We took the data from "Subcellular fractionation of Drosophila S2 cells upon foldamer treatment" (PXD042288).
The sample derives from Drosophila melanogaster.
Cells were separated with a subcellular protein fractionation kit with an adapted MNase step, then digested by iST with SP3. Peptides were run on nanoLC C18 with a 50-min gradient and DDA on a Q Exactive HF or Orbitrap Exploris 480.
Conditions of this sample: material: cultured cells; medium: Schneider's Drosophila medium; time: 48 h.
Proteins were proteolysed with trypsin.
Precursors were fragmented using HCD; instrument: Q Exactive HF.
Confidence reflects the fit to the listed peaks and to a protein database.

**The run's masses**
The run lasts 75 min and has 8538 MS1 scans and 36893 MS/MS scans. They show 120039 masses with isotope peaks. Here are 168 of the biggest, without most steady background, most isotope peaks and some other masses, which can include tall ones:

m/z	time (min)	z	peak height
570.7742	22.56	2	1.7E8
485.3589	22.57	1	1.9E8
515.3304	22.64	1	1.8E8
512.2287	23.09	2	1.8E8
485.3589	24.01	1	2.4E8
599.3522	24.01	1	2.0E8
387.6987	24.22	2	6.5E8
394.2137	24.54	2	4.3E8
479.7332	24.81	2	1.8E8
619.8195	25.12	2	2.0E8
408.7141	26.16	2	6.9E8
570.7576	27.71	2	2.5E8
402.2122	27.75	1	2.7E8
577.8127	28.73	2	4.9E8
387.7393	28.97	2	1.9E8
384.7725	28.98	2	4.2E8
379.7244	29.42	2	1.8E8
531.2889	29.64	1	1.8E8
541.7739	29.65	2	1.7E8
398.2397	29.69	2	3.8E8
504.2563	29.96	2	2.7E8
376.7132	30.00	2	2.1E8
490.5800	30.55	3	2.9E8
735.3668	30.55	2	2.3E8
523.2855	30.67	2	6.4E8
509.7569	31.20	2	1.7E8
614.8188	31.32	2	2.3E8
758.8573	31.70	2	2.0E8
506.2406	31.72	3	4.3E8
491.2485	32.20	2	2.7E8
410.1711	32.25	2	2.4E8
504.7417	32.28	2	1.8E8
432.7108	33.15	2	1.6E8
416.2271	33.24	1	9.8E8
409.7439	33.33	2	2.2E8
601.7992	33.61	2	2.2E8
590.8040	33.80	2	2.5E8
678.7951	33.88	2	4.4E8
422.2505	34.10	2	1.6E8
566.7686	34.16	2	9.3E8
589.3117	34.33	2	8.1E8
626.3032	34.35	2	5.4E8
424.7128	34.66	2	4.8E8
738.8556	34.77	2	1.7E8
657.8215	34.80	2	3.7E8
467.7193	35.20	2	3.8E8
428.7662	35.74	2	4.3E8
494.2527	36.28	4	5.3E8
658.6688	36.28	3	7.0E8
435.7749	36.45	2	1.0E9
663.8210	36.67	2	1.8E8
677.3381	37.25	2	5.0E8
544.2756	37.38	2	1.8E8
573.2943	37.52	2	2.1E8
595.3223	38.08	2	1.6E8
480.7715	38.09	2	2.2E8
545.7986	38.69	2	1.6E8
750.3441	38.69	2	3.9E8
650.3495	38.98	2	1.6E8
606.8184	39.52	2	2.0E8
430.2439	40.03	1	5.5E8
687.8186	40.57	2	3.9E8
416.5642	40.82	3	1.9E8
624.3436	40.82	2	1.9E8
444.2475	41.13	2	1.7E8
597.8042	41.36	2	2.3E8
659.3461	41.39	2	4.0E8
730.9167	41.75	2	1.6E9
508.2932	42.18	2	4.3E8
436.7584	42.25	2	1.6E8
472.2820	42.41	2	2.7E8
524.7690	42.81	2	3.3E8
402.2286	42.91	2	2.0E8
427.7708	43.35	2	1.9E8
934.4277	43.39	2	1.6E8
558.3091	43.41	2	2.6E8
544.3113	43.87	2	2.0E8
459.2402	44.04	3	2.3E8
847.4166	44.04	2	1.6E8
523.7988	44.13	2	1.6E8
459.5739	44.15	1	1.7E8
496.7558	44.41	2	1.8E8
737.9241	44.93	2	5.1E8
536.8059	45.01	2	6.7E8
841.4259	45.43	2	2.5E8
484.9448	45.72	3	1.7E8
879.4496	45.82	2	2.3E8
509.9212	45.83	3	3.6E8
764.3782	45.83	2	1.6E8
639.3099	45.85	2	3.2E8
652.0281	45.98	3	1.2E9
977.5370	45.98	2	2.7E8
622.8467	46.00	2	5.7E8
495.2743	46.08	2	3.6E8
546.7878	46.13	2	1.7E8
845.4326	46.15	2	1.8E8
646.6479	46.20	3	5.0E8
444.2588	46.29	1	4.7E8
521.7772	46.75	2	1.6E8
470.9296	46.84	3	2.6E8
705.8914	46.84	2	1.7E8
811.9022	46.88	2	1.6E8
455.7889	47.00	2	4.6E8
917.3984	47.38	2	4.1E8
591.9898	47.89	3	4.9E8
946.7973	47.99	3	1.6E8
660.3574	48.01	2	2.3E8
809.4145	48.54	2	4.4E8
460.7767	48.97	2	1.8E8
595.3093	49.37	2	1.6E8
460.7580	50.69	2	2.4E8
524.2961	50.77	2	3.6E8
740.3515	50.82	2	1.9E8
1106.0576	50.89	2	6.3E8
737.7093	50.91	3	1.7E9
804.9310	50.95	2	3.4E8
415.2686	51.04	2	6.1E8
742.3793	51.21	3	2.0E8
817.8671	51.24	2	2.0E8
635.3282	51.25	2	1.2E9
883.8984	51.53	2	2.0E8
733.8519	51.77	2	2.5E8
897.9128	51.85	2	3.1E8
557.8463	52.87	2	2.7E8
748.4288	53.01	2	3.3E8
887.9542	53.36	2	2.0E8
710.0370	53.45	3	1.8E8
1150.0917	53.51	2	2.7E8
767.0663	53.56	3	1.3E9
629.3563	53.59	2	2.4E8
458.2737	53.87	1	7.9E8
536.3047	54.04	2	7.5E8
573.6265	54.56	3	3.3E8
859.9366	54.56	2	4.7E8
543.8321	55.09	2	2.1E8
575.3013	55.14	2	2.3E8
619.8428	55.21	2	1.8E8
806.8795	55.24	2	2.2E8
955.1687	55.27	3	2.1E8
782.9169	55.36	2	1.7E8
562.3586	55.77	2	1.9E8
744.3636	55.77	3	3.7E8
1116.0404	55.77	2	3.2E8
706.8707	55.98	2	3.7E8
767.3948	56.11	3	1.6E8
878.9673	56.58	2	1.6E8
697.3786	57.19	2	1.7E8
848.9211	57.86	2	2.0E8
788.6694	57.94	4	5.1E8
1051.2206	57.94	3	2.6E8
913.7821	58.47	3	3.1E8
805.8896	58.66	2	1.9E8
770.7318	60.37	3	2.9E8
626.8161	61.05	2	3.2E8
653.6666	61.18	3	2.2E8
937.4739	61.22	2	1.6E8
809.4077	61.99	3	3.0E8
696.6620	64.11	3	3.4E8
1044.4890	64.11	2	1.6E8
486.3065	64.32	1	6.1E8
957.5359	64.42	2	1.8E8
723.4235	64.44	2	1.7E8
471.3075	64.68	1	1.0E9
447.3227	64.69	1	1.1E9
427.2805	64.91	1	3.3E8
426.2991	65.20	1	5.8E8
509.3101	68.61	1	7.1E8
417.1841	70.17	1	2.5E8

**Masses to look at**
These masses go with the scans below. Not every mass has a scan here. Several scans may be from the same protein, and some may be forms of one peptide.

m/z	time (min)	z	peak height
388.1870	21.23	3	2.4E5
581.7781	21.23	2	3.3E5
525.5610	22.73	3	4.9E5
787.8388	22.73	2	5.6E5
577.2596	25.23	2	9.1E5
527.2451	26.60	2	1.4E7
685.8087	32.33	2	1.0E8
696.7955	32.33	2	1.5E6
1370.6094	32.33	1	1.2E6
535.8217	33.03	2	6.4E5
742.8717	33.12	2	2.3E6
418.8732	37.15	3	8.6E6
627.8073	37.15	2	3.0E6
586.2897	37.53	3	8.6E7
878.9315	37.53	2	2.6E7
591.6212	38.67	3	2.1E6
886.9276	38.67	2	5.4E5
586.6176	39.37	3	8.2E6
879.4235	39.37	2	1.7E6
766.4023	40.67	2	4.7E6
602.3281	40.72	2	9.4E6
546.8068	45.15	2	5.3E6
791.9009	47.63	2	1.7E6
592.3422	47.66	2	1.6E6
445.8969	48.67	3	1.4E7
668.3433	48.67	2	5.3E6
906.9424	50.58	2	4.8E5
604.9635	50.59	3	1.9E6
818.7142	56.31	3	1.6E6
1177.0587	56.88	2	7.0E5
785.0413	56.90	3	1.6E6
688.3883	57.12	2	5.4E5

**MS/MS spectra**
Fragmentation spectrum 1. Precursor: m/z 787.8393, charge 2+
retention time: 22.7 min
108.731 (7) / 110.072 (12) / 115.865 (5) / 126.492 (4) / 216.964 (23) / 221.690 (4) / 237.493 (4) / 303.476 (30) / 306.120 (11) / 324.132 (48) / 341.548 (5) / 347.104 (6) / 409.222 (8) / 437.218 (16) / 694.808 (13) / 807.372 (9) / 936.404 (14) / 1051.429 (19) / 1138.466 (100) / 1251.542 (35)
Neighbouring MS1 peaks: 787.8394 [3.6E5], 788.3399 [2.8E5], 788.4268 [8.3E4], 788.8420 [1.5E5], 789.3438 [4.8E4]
Best match: GEHISDENSSESGAR - fairly high
Source protein: GEO04055p1 (Dmel\CG15012, Q9VZE2)
Peaks accounted for:
807.372  y8
936.404  y9
1051.429  y10
1138.466  y11
1251.542  y12
694.808  y13++
324.132  b3
437.218  b4
306.120  b3-H2O
409.222  a4
110.072  Imm-H

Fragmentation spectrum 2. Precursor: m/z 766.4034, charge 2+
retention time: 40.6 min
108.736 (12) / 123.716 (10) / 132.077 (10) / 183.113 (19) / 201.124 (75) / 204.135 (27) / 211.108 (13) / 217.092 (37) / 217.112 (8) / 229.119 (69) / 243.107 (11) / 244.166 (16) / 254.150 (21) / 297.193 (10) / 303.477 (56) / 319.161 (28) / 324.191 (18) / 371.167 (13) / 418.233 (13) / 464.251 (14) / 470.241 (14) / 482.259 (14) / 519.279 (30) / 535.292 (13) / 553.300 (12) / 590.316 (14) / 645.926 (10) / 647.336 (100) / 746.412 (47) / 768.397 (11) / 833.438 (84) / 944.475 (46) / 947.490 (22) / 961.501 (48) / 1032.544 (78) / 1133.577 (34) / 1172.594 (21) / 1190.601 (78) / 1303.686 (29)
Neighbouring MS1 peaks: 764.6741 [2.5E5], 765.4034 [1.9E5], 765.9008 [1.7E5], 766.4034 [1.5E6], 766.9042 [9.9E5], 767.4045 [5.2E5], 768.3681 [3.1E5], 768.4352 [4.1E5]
Best match: EVDKVLWEITDGK - low
Source protein: GH14561p (Vps24, Q9VN02), if the peptide is right
Peaks accounted for:
204.135  y2
319.161  y3
961.501  y8
1303.686  y11
229.119  b2
944.475  y8-NH3
211.108  b2-H2O
553.300  b5-H2O
201.124  a2

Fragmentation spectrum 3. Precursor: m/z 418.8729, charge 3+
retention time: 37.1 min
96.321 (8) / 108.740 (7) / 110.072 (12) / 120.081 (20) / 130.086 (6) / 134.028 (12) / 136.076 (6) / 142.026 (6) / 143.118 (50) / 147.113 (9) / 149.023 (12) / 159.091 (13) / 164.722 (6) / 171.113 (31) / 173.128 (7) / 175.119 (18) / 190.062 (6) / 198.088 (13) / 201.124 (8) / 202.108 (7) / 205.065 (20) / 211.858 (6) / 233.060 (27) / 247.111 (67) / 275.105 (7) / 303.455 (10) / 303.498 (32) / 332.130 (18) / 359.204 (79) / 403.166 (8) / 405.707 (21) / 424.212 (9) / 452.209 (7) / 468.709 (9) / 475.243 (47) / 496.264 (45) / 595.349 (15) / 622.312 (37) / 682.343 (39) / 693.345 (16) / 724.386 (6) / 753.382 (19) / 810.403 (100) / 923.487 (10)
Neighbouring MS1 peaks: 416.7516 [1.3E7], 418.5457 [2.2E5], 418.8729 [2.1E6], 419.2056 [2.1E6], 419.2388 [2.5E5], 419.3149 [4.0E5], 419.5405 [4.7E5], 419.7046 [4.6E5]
Best match: VAC[+58.0055]IGAWHPSR - fairly high
Source protein: Large ribosomal subunit protein uL3 (RpL3, O16797)
Peaks accounted for:
175.119  y1
359.204  y3
496.264  y4
682.343  y5
753.382  y6
810.403  y7
405.707  y7++
923.487  y8
171.113  b2
332.130  b3
143.118  a2
205.065  AC[+58.0055]-CO internal
233.060  AC[+58.0055] internal
247.111  C[+58.0055]I-CO internal
275.105  C[+58.0055]I internal
403.166  AC[+58.0055]IG internal
452.209  GAWH internal
110.072  Imm-H
159.091  Imm-W

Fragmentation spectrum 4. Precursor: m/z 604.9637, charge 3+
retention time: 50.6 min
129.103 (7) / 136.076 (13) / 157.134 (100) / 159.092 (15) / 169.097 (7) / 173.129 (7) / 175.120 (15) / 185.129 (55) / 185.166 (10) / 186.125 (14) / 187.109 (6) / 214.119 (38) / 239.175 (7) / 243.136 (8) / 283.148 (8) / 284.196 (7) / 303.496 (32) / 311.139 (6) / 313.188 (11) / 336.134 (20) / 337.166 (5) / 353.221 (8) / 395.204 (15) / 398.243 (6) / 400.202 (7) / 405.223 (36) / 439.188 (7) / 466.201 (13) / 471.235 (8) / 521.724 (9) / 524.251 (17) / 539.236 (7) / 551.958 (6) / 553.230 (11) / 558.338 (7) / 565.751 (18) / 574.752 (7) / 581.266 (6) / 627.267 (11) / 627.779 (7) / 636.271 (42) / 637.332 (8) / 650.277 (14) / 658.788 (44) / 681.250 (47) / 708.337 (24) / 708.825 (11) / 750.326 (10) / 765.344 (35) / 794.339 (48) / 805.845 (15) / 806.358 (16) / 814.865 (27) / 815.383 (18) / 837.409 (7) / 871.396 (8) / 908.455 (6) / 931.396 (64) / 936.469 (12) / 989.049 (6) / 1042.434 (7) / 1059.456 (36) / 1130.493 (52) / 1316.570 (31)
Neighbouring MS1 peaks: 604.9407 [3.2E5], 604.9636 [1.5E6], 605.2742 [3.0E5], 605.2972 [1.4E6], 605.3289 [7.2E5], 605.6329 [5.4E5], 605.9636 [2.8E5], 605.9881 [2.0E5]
Best match: ALVNVWAQHLSEEC[+58.0055]R - fairly high
Source protein: Large ribosomal subunit protein uL3 (RpL3, O16797)
Peaks accounted for:
175.120  y1
336.134  y2
681.250  y5
794.339  y6
931.396  y7
466.201  y7++
1059.456  y8
1130.493  y9
565.751  y9++
1316.570  y10
658.788  y10++
765.344  y12++
185.129  b2
284.196  b3
398.243  b4
1042.434  y8-NH3
521.724  y8-NH3++
650.277  y10-NH3++
806.358  y13-NH3++
157.134  a2
186.125  VN-CO internal
214.119  VN internal
313.188  VNV internal
400.202  NVW internal
471.235  NVWA internal
159.092  Imm-W

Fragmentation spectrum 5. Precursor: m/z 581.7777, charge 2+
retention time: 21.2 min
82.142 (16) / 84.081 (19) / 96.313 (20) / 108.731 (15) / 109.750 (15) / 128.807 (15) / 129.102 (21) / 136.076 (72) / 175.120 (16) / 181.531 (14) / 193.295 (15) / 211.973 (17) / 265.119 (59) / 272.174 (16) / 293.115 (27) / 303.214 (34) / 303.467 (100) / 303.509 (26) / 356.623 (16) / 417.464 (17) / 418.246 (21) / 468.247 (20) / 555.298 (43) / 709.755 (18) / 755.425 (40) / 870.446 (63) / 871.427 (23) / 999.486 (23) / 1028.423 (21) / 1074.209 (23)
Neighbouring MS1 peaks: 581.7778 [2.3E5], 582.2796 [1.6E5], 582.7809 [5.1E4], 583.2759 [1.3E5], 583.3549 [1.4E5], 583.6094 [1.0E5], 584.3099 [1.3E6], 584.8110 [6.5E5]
Best match: YEDSLHDRK - high
Source protein: SD27876p (CG14985, Q7YU93)
Peaks accounted for:
303.214  y2
418.246  y3
555.298  y4
755.425  y6
870.446  y7
999.486  y8
293.115  b2
129.102  y1-H2O
265.119  a2
84.081  Imm-K-NH3
136.076  Imm-Y

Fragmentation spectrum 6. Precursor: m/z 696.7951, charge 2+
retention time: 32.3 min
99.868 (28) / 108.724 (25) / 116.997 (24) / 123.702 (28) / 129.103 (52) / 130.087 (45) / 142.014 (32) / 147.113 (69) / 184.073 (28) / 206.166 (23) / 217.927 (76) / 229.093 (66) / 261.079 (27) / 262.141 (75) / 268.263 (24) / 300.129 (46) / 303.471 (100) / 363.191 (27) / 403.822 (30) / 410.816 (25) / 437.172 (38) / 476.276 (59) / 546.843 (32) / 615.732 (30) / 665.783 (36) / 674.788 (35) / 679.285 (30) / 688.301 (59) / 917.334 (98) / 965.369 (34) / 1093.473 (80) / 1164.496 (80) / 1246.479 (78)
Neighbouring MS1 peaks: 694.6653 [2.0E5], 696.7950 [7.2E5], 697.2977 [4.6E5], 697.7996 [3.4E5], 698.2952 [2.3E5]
Best match: NNASTEYDLTDK, carrying a sodium ion in place of a proton (+21.982 Da) at an undetermined site - fairly high
Source protein: Large ribosomal subunit protein uL3 (RpL3, O16797)
Peaks accounted for:
147.113  y1
262.141  y2
363.191  y3
476.276  y4
1093.473  y9
1164.496  y10
229.093  b2
300.129  b3
917.334  b8
1246.479  b11
129.103  y1-H2O
130.087  y1-NH3

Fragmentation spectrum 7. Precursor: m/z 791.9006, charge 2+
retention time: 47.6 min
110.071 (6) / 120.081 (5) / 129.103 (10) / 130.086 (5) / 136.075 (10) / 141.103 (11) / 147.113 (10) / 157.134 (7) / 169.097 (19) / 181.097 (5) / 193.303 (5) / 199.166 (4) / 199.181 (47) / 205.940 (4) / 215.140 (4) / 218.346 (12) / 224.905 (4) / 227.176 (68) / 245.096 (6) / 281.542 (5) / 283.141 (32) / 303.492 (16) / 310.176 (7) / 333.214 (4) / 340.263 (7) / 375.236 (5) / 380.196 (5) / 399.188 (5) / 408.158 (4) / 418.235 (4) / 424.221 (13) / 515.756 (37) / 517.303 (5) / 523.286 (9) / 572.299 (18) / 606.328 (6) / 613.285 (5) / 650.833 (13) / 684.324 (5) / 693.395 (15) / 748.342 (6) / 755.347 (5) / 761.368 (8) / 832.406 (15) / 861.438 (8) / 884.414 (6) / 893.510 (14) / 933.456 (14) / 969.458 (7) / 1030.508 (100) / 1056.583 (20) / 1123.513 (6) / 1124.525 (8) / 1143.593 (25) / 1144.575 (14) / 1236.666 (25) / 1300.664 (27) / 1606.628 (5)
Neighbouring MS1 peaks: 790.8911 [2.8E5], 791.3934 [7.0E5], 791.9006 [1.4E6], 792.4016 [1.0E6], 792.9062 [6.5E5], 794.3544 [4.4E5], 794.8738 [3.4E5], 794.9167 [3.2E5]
Best match: PANPM[+15.9949]YSIGLVNYK - high
Source protein: SD27876p (CG14985, Q7YU93)
Peaks accounted for:
147.113  y1
310.176  y2
424.221  y3
523.286  y4
693.395  y6
893.510  y8
1056.583  y9
1300.664  y11
650.833  y11++
169.097  b2
283.141  b3
380.196  b4
129.103  y1-H2O
130.086  y1-NH3
1236.666  y11-CH4SO
141.103  a2
408.158  PM[+15.9949]Y internal
136.075  Imm-Y

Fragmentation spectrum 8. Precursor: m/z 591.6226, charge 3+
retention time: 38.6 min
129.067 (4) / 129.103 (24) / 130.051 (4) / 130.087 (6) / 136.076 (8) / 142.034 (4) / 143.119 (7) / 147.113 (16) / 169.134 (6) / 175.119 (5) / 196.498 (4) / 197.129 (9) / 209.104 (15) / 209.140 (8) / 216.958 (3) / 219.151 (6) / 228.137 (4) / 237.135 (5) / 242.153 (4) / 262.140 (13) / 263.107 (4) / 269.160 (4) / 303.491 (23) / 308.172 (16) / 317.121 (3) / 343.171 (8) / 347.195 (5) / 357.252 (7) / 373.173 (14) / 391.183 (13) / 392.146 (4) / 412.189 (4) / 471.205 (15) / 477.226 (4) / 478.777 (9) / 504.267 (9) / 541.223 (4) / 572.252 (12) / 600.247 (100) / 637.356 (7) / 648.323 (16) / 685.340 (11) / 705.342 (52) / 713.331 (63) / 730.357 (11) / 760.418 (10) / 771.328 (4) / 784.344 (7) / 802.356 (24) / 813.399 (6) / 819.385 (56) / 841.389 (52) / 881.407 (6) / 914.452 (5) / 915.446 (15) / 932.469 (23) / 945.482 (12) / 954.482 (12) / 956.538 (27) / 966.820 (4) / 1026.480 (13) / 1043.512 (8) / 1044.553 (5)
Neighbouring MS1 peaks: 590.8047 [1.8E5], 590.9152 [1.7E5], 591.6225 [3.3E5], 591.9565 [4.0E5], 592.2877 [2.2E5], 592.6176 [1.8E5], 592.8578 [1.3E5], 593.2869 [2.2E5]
Best match: AHVM[+31.9898]EIQLNGGSIEDK - fairly high
Source protein: Large ribosomal subunit protein uL3 (RpL3, O16797)
Peaks accounted for:
147.113  y1
262.140  y2
391.183  y3
504.267  y4
648.323  y6
705.342  y7
819.385  y8
932.469  y9
209.104  b2
308.172  b3
471.205  b4
600.247  b5
713.331  b6
841.389  b7
954.482  b8
129.103  y1-H2O
130.087  y1-NH3
373.173  y3-H2O
802.356  y8-NH3
914.452  y9-H2O
915.446  y9-NH3
1043.512  y10-NH3
412.189  b7-H2O++
572.252  a5
685.340  a6
813.399  a7
209.140  HV-CO internal
228.137  LN internal
237.135  HV internal
263.107  VM[+31.9898] internal
392.146  VM[+31.9898]E internal

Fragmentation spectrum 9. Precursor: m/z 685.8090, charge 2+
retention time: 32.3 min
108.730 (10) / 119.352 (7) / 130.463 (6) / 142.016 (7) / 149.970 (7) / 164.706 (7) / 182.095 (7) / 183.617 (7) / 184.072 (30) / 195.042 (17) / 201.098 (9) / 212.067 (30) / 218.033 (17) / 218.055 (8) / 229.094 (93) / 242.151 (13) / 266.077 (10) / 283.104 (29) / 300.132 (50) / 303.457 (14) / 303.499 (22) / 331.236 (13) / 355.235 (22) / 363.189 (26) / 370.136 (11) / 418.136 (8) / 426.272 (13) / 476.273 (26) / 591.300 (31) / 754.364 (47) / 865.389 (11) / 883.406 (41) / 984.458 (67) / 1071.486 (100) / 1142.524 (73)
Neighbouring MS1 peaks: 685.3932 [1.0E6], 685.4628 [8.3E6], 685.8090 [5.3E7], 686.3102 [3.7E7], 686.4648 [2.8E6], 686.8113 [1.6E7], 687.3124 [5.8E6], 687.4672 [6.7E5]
Relative to scan 6, this peptide measures about 21.97 Da lighter. Recurring here: that scan's b2, b3, y3 and y4. Moved by the same mass: scan 6's y9 to 1071.486, y10 to 1142.524.
Best match: NNASTEYDLTDK - high
Source protein: Large ribosomal subunit protein uL3 (RpL3, O16797)
Peaks accounted for:
363.189  y3
476.273  y4
591.300  y5
754.364  y6
883.406  y7
984.458  y8
1071.486  y9
1142.524  y10
229.094  b2
300.132  b3
865.389  y7-H2O
212.067  b2-NH3
283.104  b3-NH3
370.136  b4-NH3
201.098  a2

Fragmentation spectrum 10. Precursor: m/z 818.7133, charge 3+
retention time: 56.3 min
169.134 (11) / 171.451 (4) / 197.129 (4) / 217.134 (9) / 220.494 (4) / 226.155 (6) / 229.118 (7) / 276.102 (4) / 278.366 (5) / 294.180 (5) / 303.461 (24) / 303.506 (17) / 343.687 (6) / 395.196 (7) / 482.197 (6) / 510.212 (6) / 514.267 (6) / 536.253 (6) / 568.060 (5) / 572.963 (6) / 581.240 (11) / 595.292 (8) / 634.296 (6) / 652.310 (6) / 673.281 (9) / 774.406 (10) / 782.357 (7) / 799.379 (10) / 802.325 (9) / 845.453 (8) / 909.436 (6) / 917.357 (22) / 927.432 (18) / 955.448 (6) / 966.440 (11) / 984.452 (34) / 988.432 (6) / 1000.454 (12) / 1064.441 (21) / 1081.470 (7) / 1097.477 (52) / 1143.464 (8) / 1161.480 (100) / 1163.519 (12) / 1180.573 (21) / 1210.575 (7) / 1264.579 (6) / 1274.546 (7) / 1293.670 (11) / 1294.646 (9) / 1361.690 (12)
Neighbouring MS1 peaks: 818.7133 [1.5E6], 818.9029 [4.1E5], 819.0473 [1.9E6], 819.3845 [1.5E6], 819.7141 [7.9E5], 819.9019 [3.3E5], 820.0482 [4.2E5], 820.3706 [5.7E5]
Best match: ESHQLGFQGPVLPFDEYDM[+15.9949]TK - high
Source protein: NADPH-dependent diflavin oxidoreductase 1 (CG13667-RB, D0IQG3)
Peaks accounted for:
395.196  y3
673.281  y5
802.325  y6
917.357  y7
1064.441  y8
1161.480  y9
581.240  y9++
1274.546  y10
482.197  b4
595.292  b5
652.310  b6
799.379  b7
927.432  b8
984.452  b9
1180.573  b11
1293.670  b12
1097.477  y9-CH4SO
1143.464  y9-H2O
634.296  b6-H2O
782.357  b7-NH3
909.436  b8-H2O
966.440  b9-H2O
169.134  PV-CO internal
197.129  PV internal

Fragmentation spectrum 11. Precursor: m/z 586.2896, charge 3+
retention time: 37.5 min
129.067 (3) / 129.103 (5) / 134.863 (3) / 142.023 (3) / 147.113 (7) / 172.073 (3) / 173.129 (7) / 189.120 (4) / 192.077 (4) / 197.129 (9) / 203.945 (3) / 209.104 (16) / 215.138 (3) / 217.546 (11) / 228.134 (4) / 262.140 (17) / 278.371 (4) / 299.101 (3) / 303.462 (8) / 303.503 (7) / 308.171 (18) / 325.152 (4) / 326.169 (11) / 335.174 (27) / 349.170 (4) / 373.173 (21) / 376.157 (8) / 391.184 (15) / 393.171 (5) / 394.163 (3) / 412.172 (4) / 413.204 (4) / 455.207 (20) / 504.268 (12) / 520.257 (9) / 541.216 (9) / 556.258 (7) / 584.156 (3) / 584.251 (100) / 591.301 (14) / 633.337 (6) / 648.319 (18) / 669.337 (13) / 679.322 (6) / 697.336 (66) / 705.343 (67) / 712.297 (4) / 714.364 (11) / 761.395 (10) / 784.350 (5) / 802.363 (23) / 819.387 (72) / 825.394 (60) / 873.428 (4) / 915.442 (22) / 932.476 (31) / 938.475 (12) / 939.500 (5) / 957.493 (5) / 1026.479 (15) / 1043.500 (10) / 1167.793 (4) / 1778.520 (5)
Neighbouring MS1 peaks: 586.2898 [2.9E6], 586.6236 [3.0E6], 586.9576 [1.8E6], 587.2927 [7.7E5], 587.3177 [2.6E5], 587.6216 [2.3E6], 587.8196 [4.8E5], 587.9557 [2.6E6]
Against scan 8, this peptide measures about 16.00 Da lighter. The peaks in common include that scan's y1, y2, y3, y4, y6, y7, y8 and y9. Moved by the same mass: that scan's b4 to 455.207, b5 to 584.251, b6 to 697.336, b7 to 825.394, b8 to 938.475.
Best match: AHVM[+15.9949]EIQLNGGSIEDK - high
Source protein: Large ribosomal subunit protein uL3 (RpL3, O16797)
Peaks accounted for:
147.113  y1
262.140  y2
391.184  y3
504.268  y4
591.301  y5
648.319  y6
705.343  y7
819.387  y8
932.476  y9
209.104  b2
308.171  b3
455.207  b4
584.251  b5
697.336  b6
349.170  b6++
825.394  b7
413.204  b7++
938.475  b8
129.103  y1-H2O
373.173  y3-H2O
802.363  y8-NH3
915.442  y9-NH3
1043.500  y10-NH3
520.257  b5-CH4SO
633.337  b6-CH4SO
679.322  b6-H2O
761.395  b7-CH4SO
556.258  a5
669.337  a6
172.073  NG internal
228.134  LN internal
376.157  VM[+15.9949]E internal

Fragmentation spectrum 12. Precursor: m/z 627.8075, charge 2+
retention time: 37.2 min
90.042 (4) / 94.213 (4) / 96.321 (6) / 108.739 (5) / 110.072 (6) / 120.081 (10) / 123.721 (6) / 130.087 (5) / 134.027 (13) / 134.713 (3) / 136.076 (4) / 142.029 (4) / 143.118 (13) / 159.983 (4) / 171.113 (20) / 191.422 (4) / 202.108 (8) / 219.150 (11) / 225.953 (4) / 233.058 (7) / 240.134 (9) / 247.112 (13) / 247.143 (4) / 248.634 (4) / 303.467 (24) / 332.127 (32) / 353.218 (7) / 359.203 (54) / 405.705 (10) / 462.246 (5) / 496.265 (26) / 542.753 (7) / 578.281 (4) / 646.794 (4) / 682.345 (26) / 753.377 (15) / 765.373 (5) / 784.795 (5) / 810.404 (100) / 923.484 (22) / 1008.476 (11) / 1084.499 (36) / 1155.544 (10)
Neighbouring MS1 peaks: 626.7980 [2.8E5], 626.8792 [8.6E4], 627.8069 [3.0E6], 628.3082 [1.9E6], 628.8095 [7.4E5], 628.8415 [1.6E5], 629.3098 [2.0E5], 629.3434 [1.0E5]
Same neutral mass as scan 3, at another charge and at about the same time. The peaks in common include that scan's b3, y3, y4, y5, y6, y7, y7++ and y8.
Best match: VAC[+58.0055]IGAWHPSR - fairly high
Source protein: Large ribosomal subunit protein uL3 (RpL3, O16797)
Peaks accounted for:
359.203  y3
496.265  y4
682.345  y5
753.377  y6
810.404  y7
405.705  y7++
923.484  y8
462.246  y8++
1084.499  y9
542.753  y9++
1155.544  y10
578.281  y10++
171.113  b2
332.127  b3
143.118  a2
233.058  AC[+58.0055] internal
110.072  Imm-H

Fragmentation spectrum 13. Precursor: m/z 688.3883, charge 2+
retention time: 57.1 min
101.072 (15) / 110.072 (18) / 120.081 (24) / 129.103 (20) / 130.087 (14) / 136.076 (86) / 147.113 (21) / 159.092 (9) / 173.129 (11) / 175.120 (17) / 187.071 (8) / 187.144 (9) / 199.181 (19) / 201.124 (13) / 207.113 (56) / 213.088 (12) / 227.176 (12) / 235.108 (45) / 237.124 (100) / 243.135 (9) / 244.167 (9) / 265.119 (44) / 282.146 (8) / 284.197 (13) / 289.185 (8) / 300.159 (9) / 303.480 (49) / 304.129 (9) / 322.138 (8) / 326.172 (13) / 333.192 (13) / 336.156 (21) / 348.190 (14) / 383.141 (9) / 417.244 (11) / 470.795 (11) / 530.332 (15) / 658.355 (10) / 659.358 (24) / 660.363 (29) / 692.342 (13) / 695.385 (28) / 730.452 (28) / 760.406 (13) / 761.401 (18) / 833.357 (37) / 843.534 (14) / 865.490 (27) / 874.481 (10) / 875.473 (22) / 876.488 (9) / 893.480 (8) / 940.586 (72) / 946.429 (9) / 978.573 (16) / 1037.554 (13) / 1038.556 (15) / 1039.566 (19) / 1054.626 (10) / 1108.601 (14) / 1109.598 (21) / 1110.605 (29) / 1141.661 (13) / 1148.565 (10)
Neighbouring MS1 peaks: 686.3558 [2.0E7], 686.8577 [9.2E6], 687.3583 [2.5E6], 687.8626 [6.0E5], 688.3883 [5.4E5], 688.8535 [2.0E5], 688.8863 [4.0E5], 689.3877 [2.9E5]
Best match: AYSNPLSILQAAK - low; AYSNPLSLLQAAK - low
Source protein: NADPH-dependent diflavin oxidoreductase 1 (CG13667-RB, D0IQG3)
Peaks accounted for (top candidate):
147.113  y1
289.185  y3
417.244  y4
530.332  y5
730.452  y7
843.534  y8
940.586  y9
470.795  y9++
1054.626  y10
1141.661  y11
235.108  b2
322.138  b3
129.103  y1-H2O
130.087  y1-NH3
201.124  y2-NH3
304.129  b3-H2O
207.113  a2
101.072  Imm-Q
136.076  Imm-Y

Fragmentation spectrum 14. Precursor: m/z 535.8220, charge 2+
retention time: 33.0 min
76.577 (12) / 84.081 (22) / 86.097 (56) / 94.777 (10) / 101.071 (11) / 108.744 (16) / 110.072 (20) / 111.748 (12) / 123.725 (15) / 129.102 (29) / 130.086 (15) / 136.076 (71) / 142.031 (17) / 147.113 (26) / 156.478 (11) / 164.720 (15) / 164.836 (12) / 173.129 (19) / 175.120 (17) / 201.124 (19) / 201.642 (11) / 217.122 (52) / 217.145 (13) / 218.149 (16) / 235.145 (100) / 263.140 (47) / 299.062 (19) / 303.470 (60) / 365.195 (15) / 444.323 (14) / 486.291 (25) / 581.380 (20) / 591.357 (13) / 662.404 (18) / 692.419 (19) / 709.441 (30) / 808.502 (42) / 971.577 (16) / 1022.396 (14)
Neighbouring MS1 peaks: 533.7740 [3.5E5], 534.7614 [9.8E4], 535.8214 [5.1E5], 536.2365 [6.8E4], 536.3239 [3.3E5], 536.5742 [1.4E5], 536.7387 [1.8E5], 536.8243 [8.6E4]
Best match: VYVQHLIAK - high
Source protein: NADPH-dependent diflavin oxidoreductase 1 (CG13667-RB, D0IQG3)
Peaks accounted for:
147.113  y1
218.149  y2
444.323  y4
581.380  y5
709.441  y6
808.502  y7
971.577  y8
486.291  y8++
263.140  b2
129.102  y1-H2O
130.086  y1-NH3
201.124  y2-NH3
692.419  y6-NH3
235.145  a2
365.195  VQH internal
84.081  Imm-K-NH3
86.097  Imm-L/I
101.071  Imm-Q
110.072  Imm-H
136.076  Imm-Y

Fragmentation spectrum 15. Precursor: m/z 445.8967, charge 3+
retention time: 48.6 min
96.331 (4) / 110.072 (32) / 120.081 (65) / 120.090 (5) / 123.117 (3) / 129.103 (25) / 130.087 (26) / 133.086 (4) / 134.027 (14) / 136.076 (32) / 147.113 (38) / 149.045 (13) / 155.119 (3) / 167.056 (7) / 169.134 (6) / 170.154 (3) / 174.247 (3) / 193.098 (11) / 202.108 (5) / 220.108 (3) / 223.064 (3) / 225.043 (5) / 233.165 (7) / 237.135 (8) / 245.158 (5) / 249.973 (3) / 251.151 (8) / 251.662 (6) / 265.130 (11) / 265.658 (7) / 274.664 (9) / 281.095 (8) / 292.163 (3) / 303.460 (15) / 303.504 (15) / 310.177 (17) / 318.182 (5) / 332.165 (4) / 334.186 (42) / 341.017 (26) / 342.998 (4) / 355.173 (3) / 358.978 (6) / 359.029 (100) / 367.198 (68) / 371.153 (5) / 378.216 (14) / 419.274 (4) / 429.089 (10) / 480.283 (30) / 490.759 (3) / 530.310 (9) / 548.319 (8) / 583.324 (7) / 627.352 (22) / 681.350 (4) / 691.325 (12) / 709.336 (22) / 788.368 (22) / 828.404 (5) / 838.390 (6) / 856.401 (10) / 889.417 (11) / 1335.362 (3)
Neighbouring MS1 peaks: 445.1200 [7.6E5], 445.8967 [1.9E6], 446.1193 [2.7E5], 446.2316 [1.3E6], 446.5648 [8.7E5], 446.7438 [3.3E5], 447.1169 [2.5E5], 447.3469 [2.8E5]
Best match: PVHLTC[+58.0055]FIGYK - fairly high
Source protein: Large ribosomal subunit protein uL3 (RpL3, O16797)
Peaks accounted for:
147.113  y1
310.177  y2
367.198  y3
480.283  y4
627.352  y5
788.368  y6
889.417  y7
334.186  b3
548.319  b5
274.664  b5++
709.336  b6
355.173  b6++
856.401  b7
129.103  y1-H2O
130.087  y1-NH3
530.310  b5-H2O
265.658  b5-H2O++
691.325  b6-H2O
838.390  b7-H2O
169.134  a2
828.404  a7
237.135  VH internal
251.151  HL internal
318.182  FIG internal
110.072  Imm-H
120.081  Imm-F
136.076  Imm-Y

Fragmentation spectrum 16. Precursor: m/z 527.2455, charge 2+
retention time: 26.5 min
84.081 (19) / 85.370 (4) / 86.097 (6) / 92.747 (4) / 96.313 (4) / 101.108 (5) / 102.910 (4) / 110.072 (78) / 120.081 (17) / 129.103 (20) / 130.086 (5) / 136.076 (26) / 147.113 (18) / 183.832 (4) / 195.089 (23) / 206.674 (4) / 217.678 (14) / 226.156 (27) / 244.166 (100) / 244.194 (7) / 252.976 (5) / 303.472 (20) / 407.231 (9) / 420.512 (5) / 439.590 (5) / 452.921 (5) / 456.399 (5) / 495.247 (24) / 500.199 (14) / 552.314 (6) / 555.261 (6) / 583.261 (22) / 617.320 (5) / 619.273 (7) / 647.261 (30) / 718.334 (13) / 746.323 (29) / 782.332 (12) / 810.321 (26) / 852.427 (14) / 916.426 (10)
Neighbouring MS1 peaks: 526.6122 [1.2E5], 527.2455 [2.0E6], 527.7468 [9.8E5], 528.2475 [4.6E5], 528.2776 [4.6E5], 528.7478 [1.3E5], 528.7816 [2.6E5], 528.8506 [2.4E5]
Best match: HGSM[+15.9949]AFYPK - high
Source protein: Large ribosomal subunit protein uL3 (RpL3, O16797)
Peaks accounted for:
147.113  y1
244.166  y2
407.231  y3
916.426  y8
195.089  b2
500.199  b5
647.261  b6
810.321  b7
129.103  y1-H2O
130.086  y1-NH3
226.156  y2-H2O
852.427  y8-CH4SO
583.261  b6-CH4SO
746.323  b7-CH4SO
782.332  a7
495.247  prec-CH4SO++
84.081  Imm-K-NH3
101.108  Imm-K
110.072  Imm-H
120.081  Imm-F
136.076  Imm-Y

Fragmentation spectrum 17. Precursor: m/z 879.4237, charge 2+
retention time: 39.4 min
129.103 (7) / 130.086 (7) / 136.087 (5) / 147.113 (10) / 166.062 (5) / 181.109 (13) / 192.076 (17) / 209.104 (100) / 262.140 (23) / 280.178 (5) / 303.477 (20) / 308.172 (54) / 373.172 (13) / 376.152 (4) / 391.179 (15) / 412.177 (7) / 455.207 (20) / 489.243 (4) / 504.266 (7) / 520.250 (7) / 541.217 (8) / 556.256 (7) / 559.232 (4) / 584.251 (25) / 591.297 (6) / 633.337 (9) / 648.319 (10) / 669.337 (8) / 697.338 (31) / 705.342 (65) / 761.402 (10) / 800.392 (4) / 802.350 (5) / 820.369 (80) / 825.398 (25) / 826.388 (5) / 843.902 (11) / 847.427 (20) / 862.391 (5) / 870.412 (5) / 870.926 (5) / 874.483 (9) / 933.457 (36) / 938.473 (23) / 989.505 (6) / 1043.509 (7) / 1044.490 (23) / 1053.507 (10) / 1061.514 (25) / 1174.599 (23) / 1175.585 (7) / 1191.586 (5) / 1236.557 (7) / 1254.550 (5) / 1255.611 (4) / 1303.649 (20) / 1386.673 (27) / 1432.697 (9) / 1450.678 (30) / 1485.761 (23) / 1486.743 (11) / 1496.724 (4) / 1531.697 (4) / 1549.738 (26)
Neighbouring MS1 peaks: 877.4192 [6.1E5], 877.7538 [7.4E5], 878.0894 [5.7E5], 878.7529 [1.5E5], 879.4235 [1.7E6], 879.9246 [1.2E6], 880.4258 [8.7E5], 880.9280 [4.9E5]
Relative to scan 11, this peptide measures about 0.99 Da heavier. Recurring here: scan 11's b8, y1, y2, y3, y4, y5, y6 and y7. Moved by the same mass: that scan's y8 to 820.369, y9 to 933.457.
Best match: AHVM[+15.9949]EIQLN[+0.9840]GGSIEDK - high
Source protein: Large ribosomal subunit protein uL3 (RpL3, O16797)
Peaks accounted for:
147.113  y1
262.140  y2
391.179  y3
504.266  y4
591.297  y5
648.319  y6
705.342  y7
820.369  y8
933.457  y9
1061.514  y10
1174.599  y11
1303.649  y12
1450.678  y13
1549.738  y14
843.902  y15++
209.104  b2
308.172  b3
455.207  b4
584.251  b5
697.338  b6
825.398  b7
938.473  b8
1053.507  b9
1496.724  b14
129.103  y1-H2O
130.086  y1-NH3
373.172  y3-H2O
802.350  y8-H2O
1043.509  y10-H2O
1044.490  y10-NH3
1386.673  y13-CH4SO
520.250  b5-CH4SO
633.337  b6-CH4SO
874.483  b8-CH4SO
989.505  b9-CH4SO
1236.557  b12-H2O
181.109  a2
280.178  a3
556.256  a5
669.337  a6
847.427  prec-CH4SO++
870.412  prec-H2O++
376.152  VM[+15.9949]E internal

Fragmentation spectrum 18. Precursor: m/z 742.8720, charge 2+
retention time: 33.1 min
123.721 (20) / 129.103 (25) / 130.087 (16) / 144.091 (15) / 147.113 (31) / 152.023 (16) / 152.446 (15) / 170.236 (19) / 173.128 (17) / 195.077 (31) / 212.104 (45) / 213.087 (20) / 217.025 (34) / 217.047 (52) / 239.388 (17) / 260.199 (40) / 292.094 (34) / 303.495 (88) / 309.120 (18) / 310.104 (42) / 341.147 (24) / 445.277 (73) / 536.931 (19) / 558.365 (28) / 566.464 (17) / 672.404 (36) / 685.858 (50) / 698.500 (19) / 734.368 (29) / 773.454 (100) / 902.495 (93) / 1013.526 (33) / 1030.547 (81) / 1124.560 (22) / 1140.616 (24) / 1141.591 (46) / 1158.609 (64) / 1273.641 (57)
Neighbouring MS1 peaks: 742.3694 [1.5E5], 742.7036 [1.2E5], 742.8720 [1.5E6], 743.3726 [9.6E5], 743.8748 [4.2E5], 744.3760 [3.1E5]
Best match: NPDQQETNLGQIK - high
Source protein: SD27876p (CG14985, Q7YU93)
Peaks accounted for:
147.113  y1
260.199  y2
445.277  y4
558.365  y5
672.404  y6
773.454  y7
902.495  y8
1030.547  y9
1158.609  y10
1273.641  y11
685.858  y12++
212.104  b2
129.103  y1-H2O
130.087  y1-NH3
1013.526  y9-NH3
1140.616  y10-H2O
1141.591  y10-NH3
195.077  b2-NH3
309.120  b3-H2O
310.104  b3-NH3
734.368  prec-NH3++
213.087  PD internal
341.147  PDQ internal

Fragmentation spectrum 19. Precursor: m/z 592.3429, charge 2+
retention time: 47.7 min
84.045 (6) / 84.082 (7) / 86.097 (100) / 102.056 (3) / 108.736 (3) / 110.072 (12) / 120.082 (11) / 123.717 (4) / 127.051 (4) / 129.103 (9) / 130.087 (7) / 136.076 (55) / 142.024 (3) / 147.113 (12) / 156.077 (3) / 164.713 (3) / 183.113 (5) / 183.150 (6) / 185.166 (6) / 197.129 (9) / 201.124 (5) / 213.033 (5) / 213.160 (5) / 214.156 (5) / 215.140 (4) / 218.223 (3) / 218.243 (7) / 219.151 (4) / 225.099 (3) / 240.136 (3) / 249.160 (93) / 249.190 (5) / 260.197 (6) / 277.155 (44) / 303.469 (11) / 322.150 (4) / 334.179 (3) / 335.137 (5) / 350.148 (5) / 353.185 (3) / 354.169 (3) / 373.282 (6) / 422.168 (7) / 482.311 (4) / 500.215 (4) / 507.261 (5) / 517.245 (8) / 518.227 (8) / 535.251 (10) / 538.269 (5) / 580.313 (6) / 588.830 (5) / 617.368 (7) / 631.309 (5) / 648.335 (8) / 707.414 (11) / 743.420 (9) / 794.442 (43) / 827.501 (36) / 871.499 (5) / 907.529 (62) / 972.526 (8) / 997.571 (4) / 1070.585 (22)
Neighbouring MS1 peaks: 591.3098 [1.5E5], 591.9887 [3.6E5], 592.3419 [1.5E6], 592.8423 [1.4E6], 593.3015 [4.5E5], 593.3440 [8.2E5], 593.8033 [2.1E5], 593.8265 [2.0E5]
Best match: IYLSNGYIIK - high
Source protein: SD27876p (CG14985, Q7YU93)
Peaks accounted for:
147.113  y1
260.197  y2
373.282  y3
707.414  y6
794.442  y7
907.529  y8
1070.585  y9
277.155  b2
648.335  b6
129.103  y1-H2O
130.087  y1-NH3
631.309  b6-NH3
249.160  a2
183.113  LS-H2O internal
201.124  LS internal
334.179  GYI internal
335.137  NGY internal
422.168  SNGY internal
84.082  Imm-K-NH3
86.097  Imm-L/I
136.076  Imm-Y

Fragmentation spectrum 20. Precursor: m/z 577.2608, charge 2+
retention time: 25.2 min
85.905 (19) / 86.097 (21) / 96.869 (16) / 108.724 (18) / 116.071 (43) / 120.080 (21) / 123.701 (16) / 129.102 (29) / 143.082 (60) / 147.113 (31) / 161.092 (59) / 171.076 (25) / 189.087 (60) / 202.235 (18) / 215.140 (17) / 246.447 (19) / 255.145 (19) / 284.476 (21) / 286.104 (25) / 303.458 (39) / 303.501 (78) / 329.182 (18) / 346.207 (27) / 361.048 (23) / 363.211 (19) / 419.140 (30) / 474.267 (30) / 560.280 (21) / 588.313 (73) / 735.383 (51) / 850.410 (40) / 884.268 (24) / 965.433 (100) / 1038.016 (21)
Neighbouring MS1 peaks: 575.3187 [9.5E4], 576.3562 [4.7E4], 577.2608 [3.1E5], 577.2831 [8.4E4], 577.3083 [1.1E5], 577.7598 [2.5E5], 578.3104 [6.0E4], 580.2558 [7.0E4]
Best match: unassigned

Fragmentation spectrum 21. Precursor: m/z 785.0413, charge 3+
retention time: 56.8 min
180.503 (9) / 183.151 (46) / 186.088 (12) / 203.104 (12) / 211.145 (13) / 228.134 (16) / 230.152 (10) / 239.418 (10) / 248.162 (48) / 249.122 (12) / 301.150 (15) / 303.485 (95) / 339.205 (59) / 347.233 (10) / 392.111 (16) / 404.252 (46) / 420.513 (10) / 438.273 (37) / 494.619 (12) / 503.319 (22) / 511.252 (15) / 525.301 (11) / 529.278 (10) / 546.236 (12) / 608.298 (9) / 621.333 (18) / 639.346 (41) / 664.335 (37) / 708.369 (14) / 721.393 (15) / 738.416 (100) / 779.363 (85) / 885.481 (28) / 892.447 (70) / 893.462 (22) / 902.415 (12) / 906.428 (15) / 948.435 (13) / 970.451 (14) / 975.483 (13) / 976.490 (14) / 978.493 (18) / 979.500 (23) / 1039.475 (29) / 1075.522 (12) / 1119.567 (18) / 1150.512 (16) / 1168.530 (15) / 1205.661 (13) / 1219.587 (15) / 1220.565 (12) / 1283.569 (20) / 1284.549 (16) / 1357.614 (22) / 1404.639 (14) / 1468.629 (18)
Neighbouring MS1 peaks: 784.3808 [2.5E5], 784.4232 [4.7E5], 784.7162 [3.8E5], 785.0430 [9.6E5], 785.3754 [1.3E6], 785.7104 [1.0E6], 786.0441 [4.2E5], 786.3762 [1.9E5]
Best match: PIQVSNVFGQDEM[+15.9949]IDC[+58.0055]VGVTK - fairly high
Source protein: Large ribosomal subunit protein uL3 (RpL3, O16797)
Peaks accounted for:
248.162  y2
347.233  y3
404.252  y4
503.319  y5
664.335  y6
779.363  y7
892.447  y8
1039.475  y9
1168.530  y10
1283.569  y11
1468.629  y13
211.145  b2
339.205  b3
438.273  b4
525.301  b5
639.346  b6
738.416  b7
885.481  b8
230.152  y2-H2O
975.483  y9-CH4SO
1150.512  y10-H2O
1404.639  y13-CH4SO
621.333  b6-H2O
721.393  b7-NH3
183.151  a2
186.088  GQ internal
228.134  QV internal
301.150  VSN internal
392.111  DEM[+15.9949] internal
976.490  y9-CH4SO isotope

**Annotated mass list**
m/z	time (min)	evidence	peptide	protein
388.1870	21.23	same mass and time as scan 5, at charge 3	YEDSLHDRK	SD27876p (Q7YU93)
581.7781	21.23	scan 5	YEDSLHDRK	SD27876p (Q7YU93)
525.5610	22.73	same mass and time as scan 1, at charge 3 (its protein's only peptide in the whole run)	GEHISDENSSESGAR	GEO04055p1 (Q9VZE2) (rests on one peptide)
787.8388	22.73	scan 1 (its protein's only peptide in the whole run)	GEHISDENSSESGAR	GEO04055p1 (Q9VZE2) (rests on one peptide)
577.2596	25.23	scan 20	not assigned	-
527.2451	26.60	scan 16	HGSM[+15.9949]AFYPK	RpL3
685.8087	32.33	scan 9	NNASTEYDLTDK	RpL3
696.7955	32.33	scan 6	NNASTEYDLTDK with a sodium ion in place of a proton (+21.982 Da) (unlocalised)	RpL3
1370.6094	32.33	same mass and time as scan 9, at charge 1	NNASTEYDLTDK	RpL3
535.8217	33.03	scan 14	VYVQHLIAK	NADPH-dependent diflavin oxidoreductase 1 (D0IQG3)
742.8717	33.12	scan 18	NPDQQETNLGQIK	SD27876p (Q7YU93)
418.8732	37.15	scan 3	VAC[+58.0055]IGAWHPSR	RpL3
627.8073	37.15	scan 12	VAC[+58.0055]IGAWHPSR	RpL3
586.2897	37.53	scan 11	AHVM[+15.9949]EIQLNGGSIEDK	RpL3
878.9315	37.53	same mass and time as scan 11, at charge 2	AHVM[+15.9949]EIQLNGGSIEDK	RpL3
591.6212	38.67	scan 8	AHVM[+31.9898]EIQLNGGSIEDK	RpL3
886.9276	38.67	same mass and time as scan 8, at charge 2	AHVM[+31.9898]EIQLNGGSIEDK	RpL3
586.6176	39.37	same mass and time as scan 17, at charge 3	AHVM[+15.9949]EIQLN[+0.9840]GGSIEDK	RpL3
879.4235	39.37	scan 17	AHVM[+15.9949]EIQLN[+0.9840]GGSIEDK	RpL3
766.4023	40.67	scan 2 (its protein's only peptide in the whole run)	EVDKVLWEITDGK (uncertain)	Vps24, if the peptide is right (rests on one peptide)
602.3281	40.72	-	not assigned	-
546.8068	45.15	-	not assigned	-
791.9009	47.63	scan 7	PANPM[+15.9949]YSIGLVNYK	SD27876p (Q7YU93)
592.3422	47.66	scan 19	IYLSNGYIIK	SD27876p (Q7YU93)
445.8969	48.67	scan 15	PVHLTC[+58.0055]FIGYK	RpL3
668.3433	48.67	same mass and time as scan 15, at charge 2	PVHLTC[+58.0055]FIGYK	RpL3
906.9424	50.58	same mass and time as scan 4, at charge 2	ALVNVWAQHLSEEC[+58.0055]R	RpL3
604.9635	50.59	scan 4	ALVNVWAQHLSEEC[+58.0055]R	RpL3
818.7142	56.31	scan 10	ESHQLGFQGPVLPFDEYDM[+15.9949]TK	NADPH-dependent diflavin oxidoreductase 1 (D0IQG3)
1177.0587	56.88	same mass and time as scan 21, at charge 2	PIQVSNVFGQDEM[+15.9949]IDC[+58.0055]VGVTK	RpL3
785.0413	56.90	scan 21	PIQVSNVFGQDEM[+15.9949]IDC[+58.0055]VGVTK	RpL3
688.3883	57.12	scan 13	AYSNPLSILQAAK (I or L uncertain)	NADPH-dependent diflavin oxidoreductase 1 (D0IQG3)

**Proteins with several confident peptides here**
- Scans 3, 4, 6, 8, 9, 11, 12, 15, 16, 17 and 21: 7 peptides of Large ribosomal subunit protein uL3 (RpL3, O16797). These scans cover residues 11-19, 40-50, 101-115, 178-193, 204-224, 251-261 and 301-312 of its 416 residues.
- Scans 5, 7, 18 and 19: 4 peptides of SD27876p (CG14985, Q7YU93). These scans cover residues 155-167, 181-199 and 209-222 of its 241 residues.
- Scans 10, 13 and 14: 3 peptides of NADPH-dependent diflavin oxidoreductase 1 (CG13667-RB, D0IQG3). These scans cover residues 24-44, 281-293 and 515-523 of its 582 residues.